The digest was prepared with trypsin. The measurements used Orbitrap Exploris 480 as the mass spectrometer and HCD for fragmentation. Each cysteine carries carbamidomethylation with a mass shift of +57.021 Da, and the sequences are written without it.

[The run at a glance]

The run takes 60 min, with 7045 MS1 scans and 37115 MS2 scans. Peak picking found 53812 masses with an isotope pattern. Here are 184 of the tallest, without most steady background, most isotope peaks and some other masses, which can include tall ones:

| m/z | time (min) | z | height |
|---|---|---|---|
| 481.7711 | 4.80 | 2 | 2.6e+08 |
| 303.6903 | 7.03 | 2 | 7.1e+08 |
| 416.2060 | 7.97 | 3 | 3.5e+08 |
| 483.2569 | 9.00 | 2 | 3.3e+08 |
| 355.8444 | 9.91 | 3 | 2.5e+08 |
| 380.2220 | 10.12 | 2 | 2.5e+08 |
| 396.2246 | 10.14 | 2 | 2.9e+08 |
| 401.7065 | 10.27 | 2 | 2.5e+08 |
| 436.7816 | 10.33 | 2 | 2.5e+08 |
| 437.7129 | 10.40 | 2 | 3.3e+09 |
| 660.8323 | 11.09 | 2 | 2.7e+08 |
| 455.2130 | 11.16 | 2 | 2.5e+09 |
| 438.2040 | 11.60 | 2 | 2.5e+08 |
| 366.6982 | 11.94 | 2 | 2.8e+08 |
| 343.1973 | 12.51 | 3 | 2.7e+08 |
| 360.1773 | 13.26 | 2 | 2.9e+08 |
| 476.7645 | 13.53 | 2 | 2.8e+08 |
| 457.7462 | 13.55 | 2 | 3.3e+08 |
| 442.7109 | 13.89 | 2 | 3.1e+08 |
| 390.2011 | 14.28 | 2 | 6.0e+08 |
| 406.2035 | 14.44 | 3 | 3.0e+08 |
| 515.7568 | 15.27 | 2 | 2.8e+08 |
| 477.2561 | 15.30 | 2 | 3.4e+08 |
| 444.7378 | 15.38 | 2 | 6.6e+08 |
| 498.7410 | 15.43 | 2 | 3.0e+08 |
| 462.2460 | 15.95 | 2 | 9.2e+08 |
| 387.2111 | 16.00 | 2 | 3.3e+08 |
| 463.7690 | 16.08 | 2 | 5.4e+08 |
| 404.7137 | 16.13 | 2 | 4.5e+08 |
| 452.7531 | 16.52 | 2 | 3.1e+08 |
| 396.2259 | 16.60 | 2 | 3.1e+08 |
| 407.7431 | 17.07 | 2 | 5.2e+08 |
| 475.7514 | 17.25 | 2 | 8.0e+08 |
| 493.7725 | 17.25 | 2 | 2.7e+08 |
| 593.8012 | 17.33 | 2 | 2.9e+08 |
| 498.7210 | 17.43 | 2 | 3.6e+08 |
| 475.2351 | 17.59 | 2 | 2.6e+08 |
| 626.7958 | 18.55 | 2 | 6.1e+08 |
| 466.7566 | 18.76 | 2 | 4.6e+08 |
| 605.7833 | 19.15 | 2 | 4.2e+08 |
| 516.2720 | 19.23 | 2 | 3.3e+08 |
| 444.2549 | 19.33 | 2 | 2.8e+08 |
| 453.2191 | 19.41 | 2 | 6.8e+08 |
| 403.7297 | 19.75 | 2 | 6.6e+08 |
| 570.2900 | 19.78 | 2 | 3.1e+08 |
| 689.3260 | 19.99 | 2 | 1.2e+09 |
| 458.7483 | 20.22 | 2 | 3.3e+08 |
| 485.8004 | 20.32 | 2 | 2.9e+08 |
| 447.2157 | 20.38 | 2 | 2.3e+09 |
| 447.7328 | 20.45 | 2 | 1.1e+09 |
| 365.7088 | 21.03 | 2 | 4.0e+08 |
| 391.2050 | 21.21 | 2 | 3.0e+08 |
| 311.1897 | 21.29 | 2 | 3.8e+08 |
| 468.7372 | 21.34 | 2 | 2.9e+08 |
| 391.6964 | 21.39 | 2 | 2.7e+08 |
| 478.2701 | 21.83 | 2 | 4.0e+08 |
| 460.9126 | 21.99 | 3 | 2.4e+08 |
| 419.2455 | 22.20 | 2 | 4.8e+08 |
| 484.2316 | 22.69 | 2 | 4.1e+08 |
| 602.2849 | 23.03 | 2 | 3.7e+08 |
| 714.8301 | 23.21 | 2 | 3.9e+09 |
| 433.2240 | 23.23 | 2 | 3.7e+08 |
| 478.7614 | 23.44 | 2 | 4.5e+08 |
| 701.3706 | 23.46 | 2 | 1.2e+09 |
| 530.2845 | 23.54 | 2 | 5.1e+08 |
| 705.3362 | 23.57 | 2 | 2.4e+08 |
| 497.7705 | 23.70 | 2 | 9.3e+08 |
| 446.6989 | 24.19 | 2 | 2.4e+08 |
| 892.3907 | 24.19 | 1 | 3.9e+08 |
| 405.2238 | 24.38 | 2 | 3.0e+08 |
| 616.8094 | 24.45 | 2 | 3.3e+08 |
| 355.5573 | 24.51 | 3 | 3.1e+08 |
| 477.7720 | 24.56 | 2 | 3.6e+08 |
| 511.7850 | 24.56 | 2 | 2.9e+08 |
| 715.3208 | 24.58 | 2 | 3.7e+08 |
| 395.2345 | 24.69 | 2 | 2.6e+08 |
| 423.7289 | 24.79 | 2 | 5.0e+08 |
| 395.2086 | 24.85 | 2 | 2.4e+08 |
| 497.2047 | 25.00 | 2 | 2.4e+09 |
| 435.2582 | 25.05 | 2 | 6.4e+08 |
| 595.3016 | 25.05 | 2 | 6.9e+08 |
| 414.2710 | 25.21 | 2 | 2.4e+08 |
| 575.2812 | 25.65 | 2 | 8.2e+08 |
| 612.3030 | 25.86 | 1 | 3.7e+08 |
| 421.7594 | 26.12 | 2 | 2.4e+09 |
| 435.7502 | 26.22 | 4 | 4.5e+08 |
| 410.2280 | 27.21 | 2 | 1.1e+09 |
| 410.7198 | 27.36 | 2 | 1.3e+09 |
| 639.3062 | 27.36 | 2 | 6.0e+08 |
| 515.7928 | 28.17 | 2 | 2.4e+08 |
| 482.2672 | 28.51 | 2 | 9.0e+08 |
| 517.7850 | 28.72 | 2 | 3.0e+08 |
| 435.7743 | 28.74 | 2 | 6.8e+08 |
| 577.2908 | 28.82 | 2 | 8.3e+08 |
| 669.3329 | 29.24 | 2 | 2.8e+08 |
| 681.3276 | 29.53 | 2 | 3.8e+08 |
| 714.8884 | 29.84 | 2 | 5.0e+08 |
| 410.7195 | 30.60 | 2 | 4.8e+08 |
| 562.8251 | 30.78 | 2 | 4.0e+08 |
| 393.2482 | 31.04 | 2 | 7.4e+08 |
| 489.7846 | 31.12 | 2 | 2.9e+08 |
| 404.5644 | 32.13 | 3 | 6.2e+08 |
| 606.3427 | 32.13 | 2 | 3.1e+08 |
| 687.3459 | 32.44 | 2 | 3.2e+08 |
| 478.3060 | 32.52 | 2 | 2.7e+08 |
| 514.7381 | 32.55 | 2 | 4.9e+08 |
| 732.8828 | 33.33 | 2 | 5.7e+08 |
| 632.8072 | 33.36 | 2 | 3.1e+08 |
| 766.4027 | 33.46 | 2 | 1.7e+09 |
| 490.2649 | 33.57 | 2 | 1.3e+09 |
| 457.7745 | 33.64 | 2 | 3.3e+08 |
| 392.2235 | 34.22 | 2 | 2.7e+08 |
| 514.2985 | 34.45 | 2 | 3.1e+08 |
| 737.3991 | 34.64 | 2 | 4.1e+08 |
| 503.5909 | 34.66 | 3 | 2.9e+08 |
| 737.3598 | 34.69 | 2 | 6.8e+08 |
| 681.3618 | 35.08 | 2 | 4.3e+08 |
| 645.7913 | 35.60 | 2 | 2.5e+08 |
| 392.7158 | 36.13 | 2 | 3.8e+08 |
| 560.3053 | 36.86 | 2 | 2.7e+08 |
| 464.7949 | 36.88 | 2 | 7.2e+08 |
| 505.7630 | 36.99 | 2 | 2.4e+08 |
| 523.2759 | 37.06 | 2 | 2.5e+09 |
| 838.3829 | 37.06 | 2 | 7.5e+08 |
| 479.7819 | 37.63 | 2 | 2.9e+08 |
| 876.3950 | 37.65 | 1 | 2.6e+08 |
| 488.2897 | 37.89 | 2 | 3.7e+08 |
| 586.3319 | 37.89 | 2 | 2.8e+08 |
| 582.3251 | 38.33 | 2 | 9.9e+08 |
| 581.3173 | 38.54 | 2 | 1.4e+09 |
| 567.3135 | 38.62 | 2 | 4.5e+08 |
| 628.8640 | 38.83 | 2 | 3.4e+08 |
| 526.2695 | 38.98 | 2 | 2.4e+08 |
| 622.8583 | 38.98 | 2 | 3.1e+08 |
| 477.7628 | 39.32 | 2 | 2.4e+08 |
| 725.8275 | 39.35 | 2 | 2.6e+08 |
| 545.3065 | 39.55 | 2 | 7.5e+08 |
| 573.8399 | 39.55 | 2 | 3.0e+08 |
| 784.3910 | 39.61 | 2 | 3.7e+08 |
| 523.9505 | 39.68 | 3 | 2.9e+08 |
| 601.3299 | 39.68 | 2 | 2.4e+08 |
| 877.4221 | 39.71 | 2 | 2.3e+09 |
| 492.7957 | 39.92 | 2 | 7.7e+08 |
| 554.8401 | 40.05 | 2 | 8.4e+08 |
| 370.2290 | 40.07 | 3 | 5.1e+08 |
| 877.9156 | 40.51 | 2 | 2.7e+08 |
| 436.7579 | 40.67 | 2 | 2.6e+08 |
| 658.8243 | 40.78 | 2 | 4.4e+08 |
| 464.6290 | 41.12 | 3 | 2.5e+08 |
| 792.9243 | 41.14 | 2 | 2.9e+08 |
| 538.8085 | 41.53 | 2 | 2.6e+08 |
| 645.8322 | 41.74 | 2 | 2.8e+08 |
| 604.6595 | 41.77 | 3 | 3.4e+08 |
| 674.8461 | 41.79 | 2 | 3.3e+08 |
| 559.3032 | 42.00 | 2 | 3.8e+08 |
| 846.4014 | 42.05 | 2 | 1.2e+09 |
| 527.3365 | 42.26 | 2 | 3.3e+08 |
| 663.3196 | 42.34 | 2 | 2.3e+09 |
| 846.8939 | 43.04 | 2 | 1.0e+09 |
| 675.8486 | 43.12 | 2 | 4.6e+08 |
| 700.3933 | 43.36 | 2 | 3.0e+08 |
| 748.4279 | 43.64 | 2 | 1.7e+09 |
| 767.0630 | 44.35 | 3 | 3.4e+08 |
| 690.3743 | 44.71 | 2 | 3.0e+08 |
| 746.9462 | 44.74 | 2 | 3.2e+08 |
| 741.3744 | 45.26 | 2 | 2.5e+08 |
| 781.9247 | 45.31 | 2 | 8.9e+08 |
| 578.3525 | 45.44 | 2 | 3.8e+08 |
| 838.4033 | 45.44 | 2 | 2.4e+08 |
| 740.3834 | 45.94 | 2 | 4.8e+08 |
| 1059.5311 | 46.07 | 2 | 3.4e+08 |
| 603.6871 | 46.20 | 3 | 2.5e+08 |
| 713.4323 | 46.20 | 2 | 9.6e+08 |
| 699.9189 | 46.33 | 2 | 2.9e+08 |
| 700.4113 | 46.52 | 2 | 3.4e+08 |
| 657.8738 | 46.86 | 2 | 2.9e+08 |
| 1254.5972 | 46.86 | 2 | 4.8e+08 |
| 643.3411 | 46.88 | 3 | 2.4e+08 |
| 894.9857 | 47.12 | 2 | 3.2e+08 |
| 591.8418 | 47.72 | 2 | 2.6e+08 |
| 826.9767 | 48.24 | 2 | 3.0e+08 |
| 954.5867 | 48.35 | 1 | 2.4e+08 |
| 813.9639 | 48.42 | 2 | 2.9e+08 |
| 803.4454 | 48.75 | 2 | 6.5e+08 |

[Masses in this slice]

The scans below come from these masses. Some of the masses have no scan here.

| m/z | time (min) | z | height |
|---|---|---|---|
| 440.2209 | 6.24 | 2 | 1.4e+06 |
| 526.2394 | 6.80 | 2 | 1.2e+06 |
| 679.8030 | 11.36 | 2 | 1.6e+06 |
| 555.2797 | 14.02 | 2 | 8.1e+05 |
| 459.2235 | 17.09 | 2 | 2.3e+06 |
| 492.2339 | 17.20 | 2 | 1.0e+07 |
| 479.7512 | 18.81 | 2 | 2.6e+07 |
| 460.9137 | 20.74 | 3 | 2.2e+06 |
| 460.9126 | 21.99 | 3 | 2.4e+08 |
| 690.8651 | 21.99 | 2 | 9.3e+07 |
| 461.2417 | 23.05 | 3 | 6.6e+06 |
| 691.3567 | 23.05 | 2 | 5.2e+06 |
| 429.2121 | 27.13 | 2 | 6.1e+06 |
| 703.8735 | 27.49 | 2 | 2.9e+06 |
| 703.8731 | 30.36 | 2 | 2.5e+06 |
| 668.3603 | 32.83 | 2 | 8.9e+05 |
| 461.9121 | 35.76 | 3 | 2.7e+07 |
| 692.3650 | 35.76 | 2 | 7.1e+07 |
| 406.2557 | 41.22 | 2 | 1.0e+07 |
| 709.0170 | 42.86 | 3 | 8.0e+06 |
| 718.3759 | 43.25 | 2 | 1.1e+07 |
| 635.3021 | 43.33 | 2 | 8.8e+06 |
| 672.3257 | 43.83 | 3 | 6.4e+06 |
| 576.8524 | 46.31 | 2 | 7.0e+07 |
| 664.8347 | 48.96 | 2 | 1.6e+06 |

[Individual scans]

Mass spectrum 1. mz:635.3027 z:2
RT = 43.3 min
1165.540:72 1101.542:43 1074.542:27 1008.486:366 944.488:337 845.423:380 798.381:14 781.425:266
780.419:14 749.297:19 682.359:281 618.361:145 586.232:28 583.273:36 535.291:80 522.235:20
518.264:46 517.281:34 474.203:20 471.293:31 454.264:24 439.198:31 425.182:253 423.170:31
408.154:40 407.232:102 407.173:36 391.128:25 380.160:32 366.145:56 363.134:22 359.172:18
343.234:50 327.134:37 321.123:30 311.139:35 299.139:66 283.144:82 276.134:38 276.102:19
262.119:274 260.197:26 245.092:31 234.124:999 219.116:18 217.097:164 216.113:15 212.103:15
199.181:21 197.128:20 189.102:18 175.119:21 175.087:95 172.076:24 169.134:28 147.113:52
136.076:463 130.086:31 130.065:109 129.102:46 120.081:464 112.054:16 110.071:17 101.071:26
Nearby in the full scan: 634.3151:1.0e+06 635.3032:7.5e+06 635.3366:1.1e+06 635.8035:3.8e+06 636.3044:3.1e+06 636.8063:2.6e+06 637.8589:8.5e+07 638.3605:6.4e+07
Likeliest peptide: NFYYFQM(ox)LK
ID confidence: 0.99
Other contenders: none
Peak annotations:
- 147.113: y1 +K
- 260.197: y2 +L
- 407.232: y3 +M(ox)
- 535.291: y4 +Q
- 682.359: y5 +F
- 845.423: y6 +Y
- 1008.486: y7 +Y
- 262.119: b2 +NF
- 425.182: b3 +Y
- 129.102: y1-H2O
- 130.086: y1-NH3
- 343.234: y3-CH4SO
- 471.293: y4-CH4SO
- 517.281: y4-H2O
- 518.264: y4-NH3
- 618.361: y5-CH4SO
- 781.425: y6-CH4SO
- 944.488: y7-CH4SO
- 245.092: b2-NH3
- 407.173: b3-H2O
- 408.154: b3-NH3
- 234.124: a2
- 276.102: int(QM(ox))
- 276.134: int(FQ)
- 283.144: int(FY-CO)
- 299.139: int(YY-CO)
- 311.139: int(FY)
- 327.134: int(YY)
- 423.170: int(FQM(ox))
- 439.198: int(YFQ)
- 474.203: int(FYY)
- 586.232: int(YFQM(ox))
- 101.071: immonium Q
- 120.081: immonium F
- 136.076: immonium Y

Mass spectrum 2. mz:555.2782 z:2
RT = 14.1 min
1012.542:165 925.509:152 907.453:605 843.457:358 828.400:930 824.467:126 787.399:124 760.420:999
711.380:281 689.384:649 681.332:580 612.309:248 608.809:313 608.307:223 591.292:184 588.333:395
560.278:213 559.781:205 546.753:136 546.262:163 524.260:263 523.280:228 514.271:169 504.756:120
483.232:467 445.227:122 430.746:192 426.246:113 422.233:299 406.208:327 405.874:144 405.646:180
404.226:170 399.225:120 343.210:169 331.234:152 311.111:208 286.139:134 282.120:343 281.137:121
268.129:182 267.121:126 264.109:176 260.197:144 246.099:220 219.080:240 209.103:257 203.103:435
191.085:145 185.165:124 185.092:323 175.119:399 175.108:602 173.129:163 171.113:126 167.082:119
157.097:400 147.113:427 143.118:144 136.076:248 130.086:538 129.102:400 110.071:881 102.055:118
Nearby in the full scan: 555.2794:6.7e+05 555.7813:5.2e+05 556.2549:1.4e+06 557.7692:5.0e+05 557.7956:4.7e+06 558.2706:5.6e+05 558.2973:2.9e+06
Likeliest peptide: TTM(ox)ATGAEALK
ID confidence: 0.99
Other contenders: none
Peak annotations:
- 147.113: y1 +K
- 260.197: y2 +L
- 331.234: y3 +A
- 588.333: y6 +GAE
- 689.384: y7 +T
- 760.420: y8 +A
- 907.453: y9 +M(ox)
- 504.756: y10++ +T
- 203.103: b2 +TT
- 129.102: y1-H2O
- 130.086: y1-NH3
- 843.457: y9-CH4SO
- 445.227: y9-H2O++
- 185.092: b2-H2O
- 286.139: b3-CH4SO
- 175.108: a2
- 523.280: parent-CH4SO++
- 102.055: immonium E

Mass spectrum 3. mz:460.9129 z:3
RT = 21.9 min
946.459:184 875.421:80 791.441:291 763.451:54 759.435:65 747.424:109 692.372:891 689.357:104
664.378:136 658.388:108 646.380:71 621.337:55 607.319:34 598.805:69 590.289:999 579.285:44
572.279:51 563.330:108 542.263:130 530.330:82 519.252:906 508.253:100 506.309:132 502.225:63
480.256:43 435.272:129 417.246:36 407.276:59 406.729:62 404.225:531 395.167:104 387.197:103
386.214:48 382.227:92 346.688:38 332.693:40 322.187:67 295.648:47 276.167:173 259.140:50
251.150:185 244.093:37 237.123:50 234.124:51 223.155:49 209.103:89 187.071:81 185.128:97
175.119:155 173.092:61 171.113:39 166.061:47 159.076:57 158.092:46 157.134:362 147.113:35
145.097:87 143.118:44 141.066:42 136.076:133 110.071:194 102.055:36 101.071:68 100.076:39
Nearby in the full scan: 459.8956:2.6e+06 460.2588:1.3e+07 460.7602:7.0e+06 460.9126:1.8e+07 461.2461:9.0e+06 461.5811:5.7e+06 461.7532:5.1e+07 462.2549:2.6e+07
Likeliest peptide: ALLHAGEVADQTR
ID confidence: 0.99
Other contenders: none
Peak annotations:
- 175.119: y1 +R
- 276.167: y2 +T
- 404.225: y3 +Q
- 519.252: y4 +D
- 590.289: y5 +A
- 295.648: y5++
- 689.357: y6 +V
- 875.421: y8 +GE
- 946.459: y9 +A
- 542.263: y10++ +H
- 598.805: y11++ +L
- 185.128: b2 +AL
- 435.272: b4 +LH
- 506.309: b5 +A
- 563.330: b6 +G
- 692.372: b7 +E
- 346.688: b7++
- 791.441: b8 +V
- 158.092: y1-NH3
- 259.140: y2-NH3
- 386.214: y3-H2O
- 387.197: y3-NH3
- 502.225: y4-NH3
- 572.279: y5-H2O
- 157.134: a2
- 407.276: a4
- 664.378: a7
- 763.451: a8
- 143.118: int(VA-CO)
- 159.076: int(GE-CO)
- 171.113: int(VA)
- 187.071: int(GE)
- 209.103: int(HA)
- 223.155: int(LH-CO)
- 244.093: int(DQ)
- 251.150: int(LH)
- 322.187: int(LHA)
- 395.167: int(HAGE)
- 101.071: immonium Q
- 102.055: immonium E
- 110.071: immonium H
Likely interfering peptide: YTQLIER, 2+, precursor 461.75. Ions: y3 417.246, y4 530.330, y5 658.388, y6 759.435

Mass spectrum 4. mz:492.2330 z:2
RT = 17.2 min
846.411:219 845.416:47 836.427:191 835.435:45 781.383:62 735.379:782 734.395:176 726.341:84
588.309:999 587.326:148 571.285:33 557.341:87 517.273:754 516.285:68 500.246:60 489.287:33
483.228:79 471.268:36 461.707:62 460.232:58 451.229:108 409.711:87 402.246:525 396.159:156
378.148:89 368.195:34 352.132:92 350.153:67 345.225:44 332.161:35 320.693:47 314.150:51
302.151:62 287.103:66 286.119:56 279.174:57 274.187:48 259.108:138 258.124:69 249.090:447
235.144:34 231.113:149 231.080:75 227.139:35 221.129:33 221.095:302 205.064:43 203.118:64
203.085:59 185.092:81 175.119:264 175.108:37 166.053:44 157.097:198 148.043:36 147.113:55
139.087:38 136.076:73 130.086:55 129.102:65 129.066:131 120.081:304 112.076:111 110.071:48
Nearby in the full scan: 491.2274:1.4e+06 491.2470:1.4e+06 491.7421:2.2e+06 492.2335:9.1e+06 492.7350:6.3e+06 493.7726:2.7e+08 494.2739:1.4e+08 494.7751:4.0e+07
Likeliest peptide: M(ox)TFAN(deam)GAVR
ID confidence: 0.99
Other contenders: none
Peak annotations:
- 175.119: y1 +R
- 274.187: y2 +V
- 345.225: y3 +A
- 402.246: y4 +G
- 517.273: y5 +N(deam)
- 588.309: y6 +A
- 735.379: y7 +F
- 368.195: y7++
- 836.427: y8 +T
- 249.090: b2 +M(ox)T
- 396.159: b3 +F
- 500.246: y5-NH3
- 571.285: y6-NH3
- 409.711: y8-H2O++
- 185.092: b2-CH4SO
- 231.080: b2-H2O
- 332.161: b3-CH4SO
- 378.148: b3-H2O
- 221.095: a2
- 460.232: parent-CH4SO++
- 483.228: parent-H2O++
- 129.066: int(GA)
- 120.081: immonium F

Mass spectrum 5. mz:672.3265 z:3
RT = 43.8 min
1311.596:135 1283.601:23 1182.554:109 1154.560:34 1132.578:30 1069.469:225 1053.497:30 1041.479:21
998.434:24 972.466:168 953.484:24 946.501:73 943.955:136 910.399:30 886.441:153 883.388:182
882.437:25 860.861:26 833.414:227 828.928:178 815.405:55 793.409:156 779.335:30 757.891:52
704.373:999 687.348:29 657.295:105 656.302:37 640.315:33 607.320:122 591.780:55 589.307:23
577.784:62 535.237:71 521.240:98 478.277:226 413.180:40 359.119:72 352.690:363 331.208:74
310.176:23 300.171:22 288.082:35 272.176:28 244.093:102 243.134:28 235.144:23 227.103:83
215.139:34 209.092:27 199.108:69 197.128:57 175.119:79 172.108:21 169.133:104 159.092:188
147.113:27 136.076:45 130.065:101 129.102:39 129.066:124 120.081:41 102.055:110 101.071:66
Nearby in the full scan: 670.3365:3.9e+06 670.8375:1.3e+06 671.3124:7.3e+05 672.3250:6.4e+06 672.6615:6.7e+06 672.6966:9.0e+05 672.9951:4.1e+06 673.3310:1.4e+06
Likeliest peptide: AGDDAARPEWLEPEFGVR
ID confidence: 0.99
Other contenders: none
Peak annotations:
- 175.119: y1 +R
- 331.208: y3 +GV
- 478.277: y4 +F
- 607.320: y5 +E
- 704.373: y6 +P
- 352.690: y6++
- 833.414: y7 +E
- 946.501: y8 +L
- 1132.578: y9 +W
- 757.891: y12++ +RPE
- 793.409: y13++ +A
- 828.928: y14++ +A
- 886.441: y15++ +D
- 943.955: y16++ +D
- 972.466: y17++ +G
- 129.066: b2 +AG
- 244.093: b3 +D
- 359.119: b4 +D
- 657.295: b7 +AAR
- 883.388: b9 +PE
- 1069.469: b10 +W
- 535.237: b10++
- 1182.554: b11 +L
- 591.780: b11++
- 1311.596: b12 +E
- 656.302: b12++
- 589.307: y5-H2O
- 687.348: y6-NH3
- 815.405: y7-H2O
- 101.071: a2
- 1041.479: a10
- 1154.560: a11
- 1283.601: a12
- 199.108: int(PE-CO)
- 209.092: int(PE-H2O)
- 215.139: int(LE-CO)
- 227.103: int(PE)
- 243.134: int(LE)
- 272.176: int(WL-CO)
- 288.082: int(GDD)
- 300.171: int(WL)
- 413.180: int(PEW)
- 102.055: immonium E
- 120.081: immonium F
- 159.092: immonium W

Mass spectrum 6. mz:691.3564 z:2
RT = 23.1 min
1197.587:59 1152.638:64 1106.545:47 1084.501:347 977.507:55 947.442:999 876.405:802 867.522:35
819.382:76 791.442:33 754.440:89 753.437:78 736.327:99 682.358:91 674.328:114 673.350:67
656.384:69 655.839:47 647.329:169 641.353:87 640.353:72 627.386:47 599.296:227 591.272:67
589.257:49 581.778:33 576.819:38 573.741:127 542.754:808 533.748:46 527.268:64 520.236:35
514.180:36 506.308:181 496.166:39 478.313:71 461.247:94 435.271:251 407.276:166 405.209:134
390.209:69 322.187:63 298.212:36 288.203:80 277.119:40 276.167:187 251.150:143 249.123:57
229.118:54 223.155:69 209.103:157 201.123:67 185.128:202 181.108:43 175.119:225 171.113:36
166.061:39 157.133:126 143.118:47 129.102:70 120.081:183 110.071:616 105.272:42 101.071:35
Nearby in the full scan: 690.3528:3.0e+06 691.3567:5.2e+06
Compared with scan 3, this peptide measures about 0.98 Da heavier. The peaks in common include scan 3's b2, b4, b5, b8, y1 and y2. Shifted by that mass: that scan's y3 to 405.209, y4 to 520.236, y5 to 591.272, y8 to 876.405, y9 to 947.442.
Likeliest peptide: ALLHAGEVADQ(deam)TR
ID confidence: 0.99
Other contenders: none
Peak annotations:
- 175.119: y1 +R
- 276.167: y2 +T
- 405.209: y3 +Q(deam)
- 520.236: y4 +D
- 591.272: y5 +A
- 819.382: y7 +EV
- 876.405: y8 +G
- 947.442: y9 +A
- 1084.501: y10 +H
- 542.754: y10++
- 1197.587: y11 +L
- 599.296: y11++
- 655.839: y12++ +L
- 185.128: b2 +AL
- 298.212: b3 +L
- 435.271: b4 +H
- 506.308: b5 +A
- 791.442: b8 +GEV
- 977.507: b10 +AD
- 1106.545: b11 +Q(deam)
- 533.748: y10-H2O++
- 647.329: y12-NH3++
- 157.133: a2
- 407.276: a4
- 478.313: a5
- 682.358: parent-H2O++
- 143.118: int(VA-CO)
- 171.113: int(VA)
- 181.108: int(HA-CO)
- 201.123: int(EV-CO)
- 209.103: int(HA)
- 223.155: int(LH-CO)
- 229.118: int(EV)
- 251.150: int(LH)
- 322.187: int(LHA)
- 110.071: immonium H

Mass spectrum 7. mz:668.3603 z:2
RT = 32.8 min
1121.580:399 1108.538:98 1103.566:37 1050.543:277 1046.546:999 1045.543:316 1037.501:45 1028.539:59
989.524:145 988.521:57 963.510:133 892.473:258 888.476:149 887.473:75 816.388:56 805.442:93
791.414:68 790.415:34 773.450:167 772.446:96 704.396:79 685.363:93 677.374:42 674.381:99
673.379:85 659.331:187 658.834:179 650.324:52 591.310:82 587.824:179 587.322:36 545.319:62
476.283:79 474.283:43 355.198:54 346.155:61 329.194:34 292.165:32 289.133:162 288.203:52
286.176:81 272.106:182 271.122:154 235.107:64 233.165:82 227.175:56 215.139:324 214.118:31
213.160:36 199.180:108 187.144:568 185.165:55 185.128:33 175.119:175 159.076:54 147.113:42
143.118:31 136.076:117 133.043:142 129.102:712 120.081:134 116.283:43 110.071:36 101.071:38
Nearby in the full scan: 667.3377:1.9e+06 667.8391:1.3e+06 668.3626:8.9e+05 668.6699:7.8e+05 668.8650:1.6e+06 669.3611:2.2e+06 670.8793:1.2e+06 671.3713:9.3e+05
Likeliest peptide: TLASASTLDTSIR
ID confidence: 0.99
Other contenders: none
Peak annotations:
- 175.119: y1 +R
- 288.203: y2 +I
- 476.283: y4 +TS
- 591.310: y5 +D
- 704.396: y6 +L
- 805.442: y7 +T
- 892.473: y8 +S
- 963.510: y9 +A
- 1050.543: y10 +S
- 1121.580: y11 +A
- 215.139: b2 +TL
- 286.176: b3 +A
- 1103.566: y11-H2O
- 355.198: b4-H2O
- 187.144: a2

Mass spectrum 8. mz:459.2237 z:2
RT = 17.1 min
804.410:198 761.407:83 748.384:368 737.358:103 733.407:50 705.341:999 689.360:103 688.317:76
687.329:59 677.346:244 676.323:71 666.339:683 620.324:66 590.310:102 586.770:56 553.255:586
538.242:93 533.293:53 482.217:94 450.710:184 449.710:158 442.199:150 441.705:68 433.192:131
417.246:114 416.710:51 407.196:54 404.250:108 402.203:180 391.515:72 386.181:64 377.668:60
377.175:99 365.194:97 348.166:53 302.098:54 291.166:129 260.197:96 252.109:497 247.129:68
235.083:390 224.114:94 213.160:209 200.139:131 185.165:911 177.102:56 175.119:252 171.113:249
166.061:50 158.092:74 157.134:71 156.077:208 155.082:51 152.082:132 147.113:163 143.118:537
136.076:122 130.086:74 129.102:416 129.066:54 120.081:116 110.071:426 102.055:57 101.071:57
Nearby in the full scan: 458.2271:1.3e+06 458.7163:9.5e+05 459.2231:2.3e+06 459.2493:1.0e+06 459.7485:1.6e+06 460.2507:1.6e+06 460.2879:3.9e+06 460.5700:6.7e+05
Likeliest peptide: NHLAFCR
ID confidence: 0.98
Other contenders: none
Peak annotations:
- 175.119: y1 +R
- 482.217: y3 +FC
- 553.255: y4 +A
- 666.339: y5 +L
- 402.203: y6++ +H
- 252.109: b2 +NH
- 365.194: b3 +L
- 158.092: y1-NH3
- 235.083: b2-NH3
- 348.166: b3-NH3
- 224.114: a2
- 450.710: parent-NH3++
- 110.071: immonium H
- 120.081: immonium F

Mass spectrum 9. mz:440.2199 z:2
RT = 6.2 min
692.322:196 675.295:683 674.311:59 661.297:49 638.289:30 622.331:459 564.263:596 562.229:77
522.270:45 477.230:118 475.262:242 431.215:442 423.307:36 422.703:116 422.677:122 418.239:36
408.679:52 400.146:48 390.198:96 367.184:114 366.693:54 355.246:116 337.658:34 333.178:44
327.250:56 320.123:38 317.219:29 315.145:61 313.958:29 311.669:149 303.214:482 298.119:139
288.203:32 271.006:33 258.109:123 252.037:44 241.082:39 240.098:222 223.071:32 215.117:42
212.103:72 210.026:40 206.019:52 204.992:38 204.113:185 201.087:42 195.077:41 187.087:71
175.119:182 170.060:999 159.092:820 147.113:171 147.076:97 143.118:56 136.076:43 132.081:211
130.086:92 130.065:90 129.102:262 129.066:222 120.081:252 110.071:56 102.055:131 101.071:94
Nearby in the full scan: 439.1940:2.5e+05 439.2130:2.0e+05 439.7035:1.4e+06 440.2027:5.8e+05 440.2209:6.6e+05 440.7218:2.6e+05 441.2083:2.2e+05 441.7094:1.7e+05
Likeliest peptide: EQFGDKR
ID confidence: 0.95
Other contenders: none
Peak annotations:
- 175.119: y1 +R
- 303.214: y2 +K
- 418.239: y3 +D
- 475.262: y4 +G
- 622.331: y5 +F
- 311.669: y5++
- 258.109: b2 +EQ
- 366.693: y6-H2O++
- 367.184: y6-NH3++
- 240.098: b2-H2O
- 241.082: b2-NH3
- 102.055: a1
- 431.215: parent-H2O++
- 320.123: int(FGD)
- 101.071: immonium Q
- 120.081: immonium F
Likely interfering peptide: WQSSGGEK, 2+, precursor 439.70. Ions: y1 147.113, b2 315.145, y3 333.178, y4 390.198, y5 477.230, y6 564.263, y7 692.322

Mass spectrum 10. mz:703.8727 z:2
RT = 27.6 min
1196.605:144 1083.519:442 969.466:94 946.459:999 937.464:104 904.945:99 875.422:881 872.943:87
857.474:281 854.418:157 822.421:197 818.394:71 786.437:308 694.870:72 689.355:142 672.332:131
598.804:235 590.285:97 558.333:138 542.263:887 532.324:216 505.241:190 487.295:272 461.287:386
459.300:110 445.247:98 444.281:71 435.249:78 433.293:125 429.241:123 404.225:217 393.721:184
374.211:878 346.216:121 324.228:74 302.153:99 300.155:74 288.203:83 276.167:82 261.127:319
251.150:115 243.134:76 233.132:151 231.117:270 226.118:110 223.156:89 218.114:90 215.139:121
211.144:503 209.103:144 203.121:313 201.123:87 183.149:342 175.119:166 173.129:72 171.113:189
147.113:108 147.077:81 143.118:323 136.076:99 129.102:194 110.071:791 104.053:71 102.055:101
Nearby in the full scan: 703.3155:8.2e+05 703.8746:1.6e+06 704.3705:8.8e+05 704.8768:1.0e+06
Compared with scan 3, the neutral mass is about 26.01 Da heavier. Shared peaks include scan 3's y2, y3, y5, y6, y8, y9, y10++ and y11++. Shifted by that mass: that scan's b2 to 211.144, b4 to 461.287, b5 to 532.324.
Likeliest peptide: (+26)-ALLHAGEVADQTR
ID confidence: 0.85
Other contenders: none
Peak annotations:
- 175.119: y1 +R
- 276.167: y2 +T
- 404.225: y3 +Q
- 590.285: y5 +AD
- 689.355: y6 +V
- 818.394: y7 +E
- 875.422: y8 +G
- 946.459: y9 +A
- 1083.519: y10 +H
- 542.263: y10++
- 1196.605: y11 +L
- 598.804: y11++
- 211.144: b2 +(+26)-AL
- 324.228: b3 +L
- 461.287: b4 +H
- 532.324: b5 +A
- 672.332: y6-NH3
- 183.149: a2
- 433.293: a4
- 694.870: parent-H2O++
- 143.118: int(VA-CO)
- 171.113: int(VA)
- 209.103: int(HA)
- 223.156: int(LH-CO)
- 251.150: int(LH)
- 300.155: int(EVA)
- 102.055: immonium E
- 110.071: immonium H

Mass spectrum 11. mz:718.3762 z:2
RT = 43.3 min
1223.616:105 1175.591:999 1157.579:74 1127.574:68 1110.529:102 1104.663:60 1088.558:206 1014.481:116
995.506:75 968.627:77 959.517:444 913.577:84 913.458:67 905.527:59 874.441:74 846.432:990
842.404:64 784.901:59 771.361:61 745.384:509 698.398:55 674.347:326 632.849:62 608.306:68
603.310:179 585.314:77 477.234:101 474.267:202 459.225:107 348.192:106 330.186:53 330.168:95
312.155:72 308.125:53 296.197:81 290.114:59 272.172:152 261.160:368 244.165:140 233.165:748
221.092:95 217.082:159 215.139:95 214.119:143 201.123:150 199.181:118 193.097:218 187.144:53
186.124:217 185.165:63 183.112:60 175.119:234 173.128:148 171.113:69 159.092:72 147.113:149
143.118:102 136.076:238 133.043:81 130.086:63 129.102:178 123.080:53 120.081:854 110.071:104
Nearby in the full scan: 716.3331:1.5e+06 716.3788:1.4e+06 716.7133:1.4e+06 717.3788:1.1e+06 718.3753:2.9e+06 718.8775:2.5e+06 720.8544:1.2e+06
Likeliest peptide: FLSELTAAEGLER
ID confidence: 0.99
Other contenders: none
Peak annotations:
- 175.119: y1 +R
- 474.267: y4 +GLE
- 603.310: y5 +E
- 674.347: y6 +A
- 745.384: y7 +A
- 846.432: y8 +T
- 959.517: y9 +L
- 1088.558: y10 +E
- 1175.591: y11 +S
- 261.160: b2 +FL
- 348.192: b3 +S
- 477.234: b4 +E
- 1157.579: y11-H2O
- 459.225: b4-H2O
- 233.165: a2
- 143.118: int(GL-CO)
- 171.113: int(GL)
- 173.128: int(LS-CO)
- 183.112: int(LS-H2O)
- 187.144: int(LT-CO)
- 201.123: int(LS)
- 215.139: int(LT)
- 217.082: int(SE)
- 312.155: int(LSE-H2O)
- 330.168: int(LSE)
- 120.081: immonium F

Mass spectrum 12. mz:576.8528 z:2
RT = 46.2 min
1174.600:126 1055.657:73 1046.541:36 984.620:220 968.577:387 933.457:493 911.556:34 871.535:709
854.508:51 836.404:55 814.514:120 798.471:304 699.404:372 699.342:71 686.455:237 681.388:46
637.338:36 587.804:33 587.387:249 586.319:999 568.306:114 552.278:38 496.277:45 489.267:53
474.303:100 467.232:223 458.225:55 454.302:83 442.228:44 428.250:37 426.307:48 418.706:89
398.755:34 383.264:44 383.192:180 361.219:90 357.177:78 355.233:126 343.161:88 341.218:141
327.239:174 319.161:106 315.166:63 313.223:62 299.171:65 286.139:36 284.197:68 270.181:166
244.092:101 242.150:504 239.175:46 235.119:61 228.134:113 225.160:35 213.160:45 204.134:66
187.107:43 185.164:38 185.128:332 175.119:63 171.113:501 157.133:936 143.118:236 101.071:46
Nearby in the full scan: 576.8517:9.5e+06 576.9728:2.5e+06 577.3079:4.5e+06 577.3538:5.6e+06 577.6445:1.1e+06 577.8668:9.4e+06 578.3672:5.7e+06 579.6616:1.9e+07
Likeliest peptide: AIGLVLPGLDGK
ID confidence: 0.99
Other contenders: none
Peak annotations:
- 204.134: y2 +GK
- 319.161: y3 +D
- 489.267: y5 +GL
- 586.319: y6 +P
- 699.404: y7 +L
- 798.471: y8 +V
- 911.556: y9 +L
- 968.577: y10 +G
- 185.128: b2 +AI
- 242.150: b3 +G
- 355.233: b4 +L
- 454.302: b5 +V
- 187.107: y2-NH3
- 568.306: y6-H2O
- 681.388: y7-H2O
- 157.133: a2
- 327.239: a4
- 426.307: a5
- 185.164: int(LV-CO)
- 213.160: int(LV)
- 270.181: int(GLV)
- 284.197: int(IGL)
- 286.139: int(GLD)
- 343.161: int(GLDG)
- 383.192: int(PGLD)
- 383.264: int(IGLV)
Likely interfering peptide: LGADVVGAIPHFEFTR, 3+, precursor 576.97. Ions: b2 171.113, y1 175.119, b4 357.177, y4 552.278, y5 699.342, y6 836.404, y7 933.457, y8 1046.541, y10 1174.600

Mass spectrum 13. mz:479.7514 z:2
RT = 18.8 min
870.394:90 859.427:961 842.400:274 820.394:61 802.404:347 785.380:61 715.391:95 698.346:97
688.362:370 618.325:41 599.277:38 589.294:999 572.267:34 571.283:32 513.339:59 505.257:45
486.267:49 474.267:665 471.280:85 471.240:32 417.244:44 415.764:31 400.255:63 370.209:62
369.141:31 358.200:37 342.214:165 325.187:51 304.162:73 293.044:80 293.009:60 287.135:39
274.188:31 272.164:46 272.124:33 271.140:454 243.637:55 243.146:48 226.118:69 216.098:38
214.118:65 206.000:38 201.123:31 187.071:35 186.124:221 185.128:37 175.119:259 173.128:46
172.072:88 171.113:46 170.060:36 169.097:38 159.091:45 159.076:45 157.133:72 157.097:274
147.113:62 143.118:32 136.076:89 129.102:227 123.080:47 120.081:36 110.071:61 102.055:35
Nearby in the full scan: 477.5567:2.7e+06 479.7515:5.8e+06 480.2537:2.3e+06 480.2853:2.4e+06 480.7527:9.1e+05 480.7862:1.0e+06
Likeliest peptide: VGNVDGLER
ID confidence: 0.99
Other contenders: none
Peak annotations:
- 175.119: y1 +R
- 304.162: y2 +E
- 417.244: y3 +L
- 474.267: y4 +G
- 589.294: y5 +D
- 688.362: y6 +V
- 802.404: y7 +N
- 859.427: y8 +G
- 157.097: b2 +VG
- 271.140: b3 +N
- 370.209: b4 +V
- 287.135: y2-NH3
- 571.283: y5-H2O
- 572.267: y5-NH3
- 785.380: y7-NH3
- 842.400: y8-NH3
- 129.102: a2
- 243.146: a3
- 342.214: a4
- 471.240: parent-NH3++
- 143.118: int(GL-CO)
- 171.113: int(GL)
- 172.072: int(GN)
- 186.124: int(NV-CO)
- 214.118: int(NV)
- 272.124: int(VDG)
- 102.055: immonium E

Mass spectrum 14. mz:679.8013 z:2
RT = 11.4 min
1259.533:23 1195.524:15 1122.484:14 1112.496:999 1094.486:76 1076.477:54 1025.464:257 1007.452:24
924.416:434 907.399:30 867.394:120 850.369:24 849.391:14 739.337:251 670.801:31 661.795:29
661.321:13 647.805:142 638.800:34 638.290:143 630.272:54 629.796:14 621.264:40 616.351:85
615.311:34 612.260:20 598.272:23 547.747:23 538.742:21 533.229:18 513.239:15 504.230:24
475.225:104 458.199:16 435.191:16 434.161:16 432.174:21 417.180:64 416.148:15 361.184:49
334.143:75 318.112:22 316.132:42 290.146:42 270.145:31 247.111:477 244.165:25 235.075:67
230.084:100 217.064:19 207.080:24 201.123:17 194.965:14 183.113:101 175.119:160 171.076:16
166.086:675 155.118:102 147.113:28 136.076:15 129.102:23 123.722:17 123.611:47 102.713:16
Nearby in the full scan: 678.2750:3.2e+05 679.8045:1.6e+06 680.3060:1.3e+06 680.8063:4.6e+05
Likeliest peptide: VM(ox)STGQTYNADR
ID confidence: 0.99
Other contenders: none
Peak annotations:
- 175.119: y1 +R
- 290.146: y2 +D
- 361.184: y3 +A
- 475.225: y4 +N
- 638.290: y5 +Y
- 739.337: y6 +T
- 867.394: y7 +Q
- 924.416: y8 +G
- 1025.464: y9 +T
- 513.239: y9++
- 1112.496: y10 +S
- 1259.533: y11 +M(ox)
- 630.272: y11++
- 247.111: b2 +VM(ox)
- 334.143: b3 +S
- 435.191: b4 +T
- 458.199: y4-NH3
- 621.264: y5-NH3
- 849.391: y7-H2O
- 850.369: y7-NH3
- 907.399: y8-NH3
- 1007.452: y9-H2O
- 504.230: y9-H2O++
- 1094.486: y10-H2O
- 547.747: y10-H2O++
- 598.272: y11-CH4SO++
- 183.113: b2-CH4SO
- 270.145: b3-CH4SO
- 316.132: b3-H2O
- 417.180: b4-H2O
- 647.805: parent-CH4SO++
- 670.801: parent-H2O++
- 207.080: int(M(ox)S-CO)
- 217.064: int(M(ox)S-H2O)
- 235.075: int(M(ox)S)
- 136.076: immonium Y

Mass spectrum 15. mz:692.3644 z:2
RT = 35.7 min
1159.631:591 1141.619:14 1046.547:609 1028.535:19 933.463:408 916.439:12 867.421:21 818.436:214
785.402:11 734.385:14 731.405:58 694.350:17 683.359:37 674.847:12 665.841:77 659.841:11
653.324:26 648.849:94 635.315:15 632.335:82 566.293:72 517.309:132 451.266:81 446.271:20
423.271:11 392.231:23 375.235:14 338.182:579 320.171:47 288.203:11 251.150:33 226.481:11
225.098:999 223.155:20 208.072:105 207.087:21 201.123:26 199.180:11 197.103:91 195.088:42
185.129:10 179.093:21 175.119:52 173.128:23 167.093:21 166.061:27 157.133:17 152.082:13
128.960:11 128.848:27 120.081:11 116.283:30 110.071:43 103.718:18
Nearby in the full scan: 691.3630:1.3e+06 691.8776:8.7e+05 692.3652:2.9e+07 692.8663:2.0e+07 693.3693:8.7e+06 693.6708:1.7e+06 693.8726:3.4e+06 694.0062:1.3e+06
Likeliest peptide: SHLLDSVDAASLR
ID confidence: 0.99
Other contenders: none
Peak annotations:
- 175.119: y1 +R
- 288.203: y2 +L
- 375.235: y3 +S
- 446.271: y4 +A
- 517.309: y5 +A
- 632.335: y6 +D
- 731.405: y7 +V
- 818.436: y8 +S
- 933.463: y9 +D
- 1046.547: y10 +L
- 1159.631: y11 +L
- 648.849: y12++ +H
- 225.098: b2 +SH
- 338.182: b3 +L
- 451.266: b4 +L
- 566.293: b5 +D
- 653.324: b6 +S
- 867.421: b8 +VD
- 916.439: y9-NH3
- 1028.535: y10-H2O
- 1141.619: y11-H2O
- 207.087: b2-H2O
- 320.171: b3-H2O
- 635.315: b6-H2O
- 734.385: b7-H2O
- 197.103: a2
- 423.271: a4
- 683.359: parent-H2O++
- 173.128: int(SL-CO)
- 201.123: int(SL)
- 223.155: int(HL-CO)
- 251.150: int(HL)
- 110.071: immonium H

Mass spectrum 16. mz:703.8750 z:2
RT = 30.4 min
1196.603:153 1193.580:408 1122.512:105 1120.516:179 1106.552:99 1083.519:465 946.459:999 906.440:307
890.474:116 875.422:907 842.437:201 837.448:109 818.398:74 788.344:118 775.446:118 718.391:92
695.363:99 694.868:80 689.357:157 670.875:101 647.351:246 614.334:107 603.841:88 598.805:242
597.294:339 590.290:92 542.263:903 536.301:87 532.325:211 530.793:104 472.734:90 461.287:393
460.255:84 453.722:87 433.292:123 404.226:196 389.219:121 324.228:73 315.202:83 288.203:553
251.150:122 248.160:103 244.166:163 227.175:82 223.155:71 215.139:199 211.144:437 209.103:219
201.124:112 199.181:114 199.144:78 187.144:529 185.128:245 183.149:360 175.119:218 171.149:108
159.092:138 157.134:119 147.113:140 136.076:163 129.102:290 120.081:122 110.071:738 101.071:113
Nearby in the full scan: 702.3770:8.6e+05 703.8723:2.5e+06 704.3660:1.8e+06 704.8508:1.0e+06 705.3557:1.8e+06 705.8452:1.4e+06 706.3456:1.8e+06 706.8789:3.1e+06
The same precursor as scan 10, but 3 min later. Shared peaks include that scan's y6, y7, y8, y9, y10, y10++, y11 and y11++.
Likeliest peptide: (+26)-ALLHAGEVADQTR
ID confidence: 0.85
Other contenders: none
Peak annotations:
- 175.119: y1 +R
- 404.226: y3 +QT
- 590.290: y5 +AD
- 689.357: y6 +V
- 818.398: y7 +E
- 875.422: y8 +G
- 946.459: y9 +A
- 1083.519: y10 +H
- 542.263: y10++
- 1196.603: y11 +L
- 598.805: y11++
- 211.144: b2 +(+26)-AL
- 324.228: b3 +L
- 461.287: b4 +H
- 532.325: b5 +A
- 718.391: b7 +GE
- 183.149: a2
- 433.292: a4
- 694.868: parent-H2O++
- 695.363: parent-NH3++
- 199.181: int(LL-CO)
- 209.103: int(HA)
- 223.155: int(LH-CO)
- 227.175: int(LL)
- 251.150: int(LH)
- 101.071: immonium Q
- 110.071: immonium H

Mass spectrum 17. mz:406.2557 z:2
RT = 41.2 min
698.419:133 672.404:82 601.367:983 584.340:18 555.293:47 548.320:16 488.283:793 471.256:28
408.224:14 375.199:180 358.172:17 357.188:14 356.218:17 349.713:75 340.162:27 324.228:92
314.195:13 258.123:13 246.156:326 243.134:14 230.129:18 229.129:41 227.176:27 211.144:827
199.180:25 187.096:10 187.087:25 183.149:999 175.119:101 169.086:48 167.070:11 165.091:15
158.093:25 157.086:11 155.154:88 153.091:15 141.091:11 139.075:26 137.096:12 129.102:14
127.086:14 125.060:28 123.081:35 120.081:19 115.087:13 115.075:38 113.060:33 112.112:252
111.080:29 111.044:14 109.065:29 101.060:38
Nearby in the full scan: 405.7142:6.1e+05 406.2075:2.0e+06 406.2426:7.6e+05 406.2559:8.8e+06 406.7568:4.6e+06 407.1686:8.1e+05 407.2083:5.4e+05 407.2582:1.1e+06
Likeliest peptide: IPLAELR
ID confidence: 0.75
Other contenders: none
Peak annotations:
- 175.119: y1 +R
- 488.283: y4 +AEL
- 601.367: y5 +L
- 698.419: y6 +P
- 349.713: y6++
- 211.144: b2 +IP
- 324.228: b3 +L
- 158.093: y1-NH3
- 471.256: y4-NH3
- 584.340: y5-NH3
- 183.149: a2
- 243.134: int(EL)

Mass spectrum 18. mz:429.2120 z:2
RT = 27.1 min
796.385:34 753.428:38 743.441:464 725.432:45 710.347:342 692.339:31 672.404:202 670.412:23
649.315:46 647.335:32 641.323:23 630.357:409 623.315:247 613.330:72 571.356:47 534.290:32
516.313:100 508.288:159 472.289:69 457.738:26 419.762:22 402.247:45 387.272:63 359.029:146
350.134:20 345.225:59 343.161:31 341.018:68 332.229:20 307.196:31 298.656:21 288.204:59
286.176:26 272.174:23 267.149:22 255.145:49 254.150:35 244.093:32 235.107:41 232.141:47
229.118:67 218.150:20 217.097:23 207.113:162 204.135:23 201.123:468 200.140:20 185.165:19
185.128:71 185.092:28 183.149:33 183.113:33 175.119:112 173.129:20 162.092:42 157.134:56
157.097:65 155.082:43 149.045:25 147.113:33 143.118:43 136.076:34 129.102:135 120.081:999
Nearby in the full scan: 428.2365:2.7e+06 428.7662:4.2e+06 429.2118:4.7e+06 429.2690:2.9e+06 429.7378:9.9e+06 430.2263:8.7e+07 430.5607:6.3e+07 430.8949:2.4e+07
Likeliest peptide: FSDYLGR
ID confidence: 0.99
Other contenders: none
Peak annotations:
- 175.119: y1 +R
- 232.141: y2 +G
- 345.225: y3 +L
- 508.288: y4 +Y
- 623.315: y5 +D
- 710.347: y6 +S
- 235.107: b2 +FS
- 350.134: b3 +D
- 692.339: y6-H2O
- 217.097: b2-H2O
- 207.113: a2
- 120.081: immonium F
- 136.076: immonium Y
Likely interfering peptide: SPGVFFDSDKGK, 3+, precursor 428.55. Ions: y1 147.113, b2 185.092, y2 204.135, y3 332.229, y5 534.290, y6 649.315, y7 796.385

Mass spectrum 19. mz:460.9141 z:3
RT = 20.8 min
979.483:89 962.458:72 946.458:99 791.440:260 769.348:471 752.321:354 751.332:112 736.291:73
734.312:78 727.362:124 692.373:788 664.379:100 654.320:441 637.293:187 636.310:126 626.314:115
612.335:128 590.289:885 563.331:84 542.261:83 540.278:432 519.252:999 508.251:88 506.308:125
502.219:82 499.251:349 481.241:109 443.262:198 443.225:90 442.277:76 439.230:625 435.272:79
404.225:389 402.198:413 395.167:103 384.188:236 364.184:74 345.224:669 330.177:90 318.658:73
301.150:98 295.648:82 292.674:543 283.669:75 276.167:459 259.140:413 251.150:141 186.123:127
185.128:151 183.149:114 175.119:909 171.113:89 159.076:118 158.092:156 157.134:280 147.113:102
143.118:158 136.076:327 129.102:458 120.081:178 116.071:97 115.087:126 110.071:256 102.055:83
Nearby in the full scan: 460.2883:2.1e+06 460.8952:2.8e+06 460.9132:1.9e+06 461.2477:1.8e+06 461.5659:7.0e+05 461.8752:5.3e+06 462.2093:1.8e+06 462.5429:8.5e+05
The same precursor as scan 3. The peaks in common include that scan's y1, y2, y3, y4, y5, y5++, y9 and y10++.
Likeliest peptide: ALLHAGEVADQTR
ID confidence: 0.99
Other contenders: none
Peak annotations:
- 175.119: y1 +R
- 276.167: y2 +T
- 404.225: y3 +Q
- 519.252: y4 +D
- 590.289: y5 +A
- 295.648: y5++
- 946.458: y9
- 542.261: y10++ +H
- 185.128: b2 +AL
- 435.272: b4 +LH
- 506.308: b5 +A
- 563.331: b6 +G
- 692.373: b7 +E
- 791.440: b8 +V
- 158.092: y1-NH3
- 259.140: y2-NH3
- 157.134: a2
- 664.379: a7
- 143.118: int(VA-CO)
- 171.113: int(VA)
- 251.150: int(LH)
- 395.167: int(HAGE)
- 102.055: immonium E
- 110.071: immonium H

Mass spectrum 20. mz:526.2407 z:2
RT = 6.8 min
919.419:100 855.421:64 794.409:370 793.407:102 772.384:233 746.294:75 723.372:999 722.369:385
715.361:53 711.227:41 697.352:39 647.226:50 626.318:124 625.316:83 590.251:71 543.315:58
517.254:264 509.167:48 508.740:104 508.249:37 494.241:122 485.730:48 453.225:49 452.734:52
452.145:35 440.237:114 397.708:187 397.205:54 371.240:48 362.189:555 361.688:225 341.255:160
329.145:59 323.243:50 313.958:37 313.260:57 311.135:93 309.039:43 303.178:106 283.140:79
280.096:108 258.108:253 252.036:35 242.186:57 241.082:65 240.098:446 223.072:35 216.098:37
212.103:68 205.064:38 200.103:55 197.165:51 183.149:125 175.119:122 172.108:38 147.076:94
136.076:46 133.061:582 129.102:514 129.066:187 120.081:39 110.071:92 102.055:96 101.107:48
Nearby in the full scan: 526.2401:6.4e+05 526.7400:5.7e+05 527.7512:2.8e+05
Likeliest peptide: not identified

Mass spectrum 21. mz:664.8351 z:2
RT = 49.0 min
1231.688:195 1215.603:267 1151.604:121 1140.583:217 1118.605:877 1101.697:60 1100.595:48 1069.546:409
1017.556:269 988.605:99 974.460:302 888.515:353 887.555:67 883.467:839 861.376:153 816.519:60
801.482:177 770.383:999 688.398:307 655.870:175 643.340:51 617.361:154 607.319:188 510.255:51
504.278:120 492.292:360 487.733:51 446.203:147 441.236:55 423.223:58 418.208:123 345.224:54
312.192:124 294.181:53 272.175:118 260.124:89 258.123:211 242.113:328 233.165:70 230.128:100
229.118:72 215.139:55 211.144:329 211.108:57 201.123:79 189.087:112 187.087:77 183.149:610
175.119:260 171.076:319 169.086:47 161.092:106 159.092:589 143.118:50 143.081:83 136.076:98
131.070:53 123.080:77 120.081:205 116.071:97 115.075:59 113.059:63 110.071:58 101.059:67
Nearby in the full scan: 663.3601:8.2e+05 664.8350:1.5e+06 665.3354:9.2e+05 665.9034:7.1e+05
Likeliest peptide: STAWIYDFGLR
ID confidence: 0.99
Other contenders: none
Peak annotations:
- 175.119: y1 +R
- 345.224: y3 +GL
- 492.292: y4 +F
- 607.319: y5 +D
- 770.383: y6 +Y
- 883.467: y7 +I
- 1069.546: y8 +W
- 1140.583: y9 +A
- 189.087: b2 +ST
- 260.124: b3 +A
- 446.203: b4 +W
- 171.076: b2-H2O
- 242.113: b3-H2O
- 161.092: a2
- 418.208: a4
- 230.128: int(AW-CO)
- 258.123: int(AW)
- 120.081: immonium F
- 136.076: immonium Y
- 159.092: immonium W

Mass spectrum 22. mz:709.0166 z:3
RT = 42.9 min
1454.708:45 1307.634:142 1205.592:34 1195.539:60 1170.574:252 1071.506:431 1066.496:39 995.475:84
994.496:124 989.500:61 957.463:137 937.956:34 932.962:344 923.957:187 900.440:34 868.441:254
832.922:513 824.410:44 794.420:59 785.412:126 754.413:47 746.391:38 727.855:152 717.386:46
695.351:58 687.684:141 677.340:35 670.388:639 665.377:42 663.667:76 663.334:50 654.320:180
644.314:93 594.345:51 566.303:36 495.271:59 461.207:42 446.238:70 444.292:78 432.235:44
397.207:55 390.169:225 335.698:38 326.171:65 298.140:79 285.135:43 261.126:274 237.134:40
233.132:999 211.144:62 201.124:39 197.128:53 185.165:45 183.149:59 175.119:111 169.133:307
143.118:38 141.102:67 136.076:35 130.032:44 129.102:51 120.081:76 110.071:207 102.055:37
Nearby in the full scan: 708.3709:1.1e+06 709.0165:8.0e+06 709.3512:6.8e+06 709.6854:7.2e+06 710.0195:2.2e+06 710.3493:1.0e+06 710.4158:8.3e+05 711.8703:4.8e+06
Likeliest peptide: M(ox)IEAPIFHVNGDDPEAVVR
ID confidence: 0.99
Other contenders: none
Peak annotations:
- 175.119: y1 +R
- 444.292: y4 +AVV
- 670.388: y6 +PE
- 335.698: y6++
- 785.412: y7 +D
- 900.440: y8 +D
- 957.463: y9 +G
- 1071.506: y10 +N
- 1170.574: y11 +V
- 1307.634: y12 +H
- 654.320: y12++
- 1454.708: y13 +F
- 727.855: y13++
- 832.922: y15++ +PI
- 868.441: y16++ +A
- 932.962: y17++ +E
- 989.500: y18++ +I
- 261.126: b2 +M(ox)I
- 390.169: b3 +E
- 461.207: b4 +A
- 824.410: y15-NH3++
- 923.957: y17-H2O++
- 197.128: b2-CH4SO
- 326.171: b3-CH4SO
- 397.207: b4-CH4SO
- 754.413: b7-CH4SO
- 233.132: a2
- 687.684: parent-CH4SO+++
- 183.149: int(PI-CO)
- 211.144: int(PI)
- 237.134: int(HV)
- 285.135: int(FH)
- 298.140: int(EAP)
- 495.271: int(PIFH)
- 102.055: immonium E
- 110.071: immonium H
- 120.081: immonium F

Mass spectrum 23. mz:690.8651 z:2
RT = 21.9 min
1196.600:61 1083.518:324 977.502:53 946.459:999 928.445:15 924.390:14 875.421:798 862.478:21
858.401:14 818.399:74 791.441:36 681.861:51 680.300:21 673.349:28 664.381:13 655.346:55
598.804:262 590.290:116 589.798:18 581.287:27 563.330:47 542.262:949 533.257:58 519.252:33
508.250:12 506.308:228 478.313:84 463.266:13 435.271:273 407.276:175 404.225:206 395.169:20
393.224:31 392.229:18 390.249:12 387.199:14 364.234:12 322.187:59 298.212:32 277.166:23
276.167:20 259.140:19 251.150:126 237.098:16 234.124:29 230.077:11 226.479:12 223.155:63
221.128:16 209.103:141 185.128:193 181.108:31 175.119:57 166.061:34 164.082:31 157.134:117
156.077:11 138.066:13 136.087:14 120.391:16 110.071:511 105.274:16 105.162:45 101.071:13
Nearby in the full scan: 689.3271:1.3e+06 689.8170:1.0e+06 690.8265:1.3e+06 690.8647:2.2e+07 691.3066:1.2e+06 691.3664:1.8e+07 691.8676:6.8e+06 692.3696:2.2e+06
The same neutral mass as scan 3, at another charge and at about the same time. Recurring here: scan 3's y2, y3, y4, y5, y8, y9, y10++ and y11++.
Likeliest peptide: ALLHAGEVADQTR
ID confidence: 0.99
Other contenders: none
Peak annotations:
- 175.119: y1 +R
- 276.167: y2 +T
- 404.225: y3 +Q
- 519.252: y4 +D
- 590.290: y5 +A
- 818.399: y7 +EV
- 875.421: y8 +G
- 946.459: y9 +A
- 1083.518: y10 +H
- 542.262: y10++
- 1196.600: y11 +L
- 598.804: y11++
- 655.346: y12++ +L
- 185.128: b2 +AL
- 298.212: b3 +L
- 435.271: b4 +H
- 506.308: b5 +A
- 563.330: b6 +G
- 791.441: b8 +EV
- 862.478: b9 +A
- 977.502: b10 +D
- 259.140: y2-NH3
- 387.199: y3-NH3
- 858.401: y8-NH3
- 928.445: y9-H2O
- 533.257: y10-H2O++
- 589.798: y11-H2O++
- 157.134: a2
- 407.276: a4
- 478.313: a5
- 681.861: parent-H2O++
- 181.108: int(HA-CO)
- 209.103: int(HA)
- 223.155: int(LH-CO)
- 251.150: int(LH)
- 322.187: int(LHA)
- 364.234: int(LLH)
- 395.169: int(HAGE)
- 101.071: immonium Q
- 110.071: immonium H

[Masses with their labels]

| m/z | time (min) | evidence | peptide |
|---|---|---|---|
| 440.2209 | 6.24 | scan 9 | EQFGDKR |
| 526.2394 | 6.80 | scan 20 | unlabelled |
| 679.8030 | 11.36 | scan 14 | VM(ox)STGQTYNADR |
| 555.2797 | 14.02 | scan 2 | TTM(ox)ATGAEALK |
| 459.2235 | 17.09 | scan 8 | NHLAFCR |
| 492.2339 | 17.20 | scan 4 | M(ox)TFAN(deam)GAVR |
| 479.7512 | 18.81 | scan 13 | VGNVDGLER |
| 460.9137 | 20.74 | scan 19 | ALLHAGEVADQTR |
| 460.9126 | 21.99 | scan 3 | ALLHAGEVADQTR |
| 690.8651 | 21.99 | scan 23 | ALLHAGEVADQTR |
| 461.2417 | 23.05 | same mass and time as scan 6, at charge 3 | ALLHAGEVADQ(deam)TR |
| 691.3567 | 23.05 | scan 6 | ALLHAGEVADQ(deam)TR |
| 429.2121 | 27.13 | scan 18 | FSDYLGR |
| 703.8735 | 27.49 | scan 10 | (+26)-ALLHAGEVADQTR |
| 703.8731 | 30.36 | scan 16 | (+26)-ALLHAGEVADQTR |
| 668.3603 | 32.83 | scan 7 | TLASASTLDTSIR |
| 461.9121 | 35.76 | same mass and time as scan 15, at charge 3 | SHLLDSVDAASLR |
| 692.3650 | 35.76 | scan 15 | SHLLDSVDAASLR |
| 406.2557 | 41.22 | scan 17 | IPLAELR (uncertain) |
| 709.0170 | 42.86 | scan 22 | M(ox)IEAPIFHVNGDDPEAVVR |
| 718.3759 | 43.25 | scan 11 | FLSELTAAEGLER |
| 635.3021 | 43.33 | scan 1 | NFYYFQM(ox)LK |
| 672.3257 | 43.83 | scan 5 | AGDDAARPEWLEPEFGVR |
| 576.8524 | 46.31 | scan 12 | AIGLVLPGLDGK |
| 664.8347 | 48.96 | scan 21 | STAWIYDFGLR |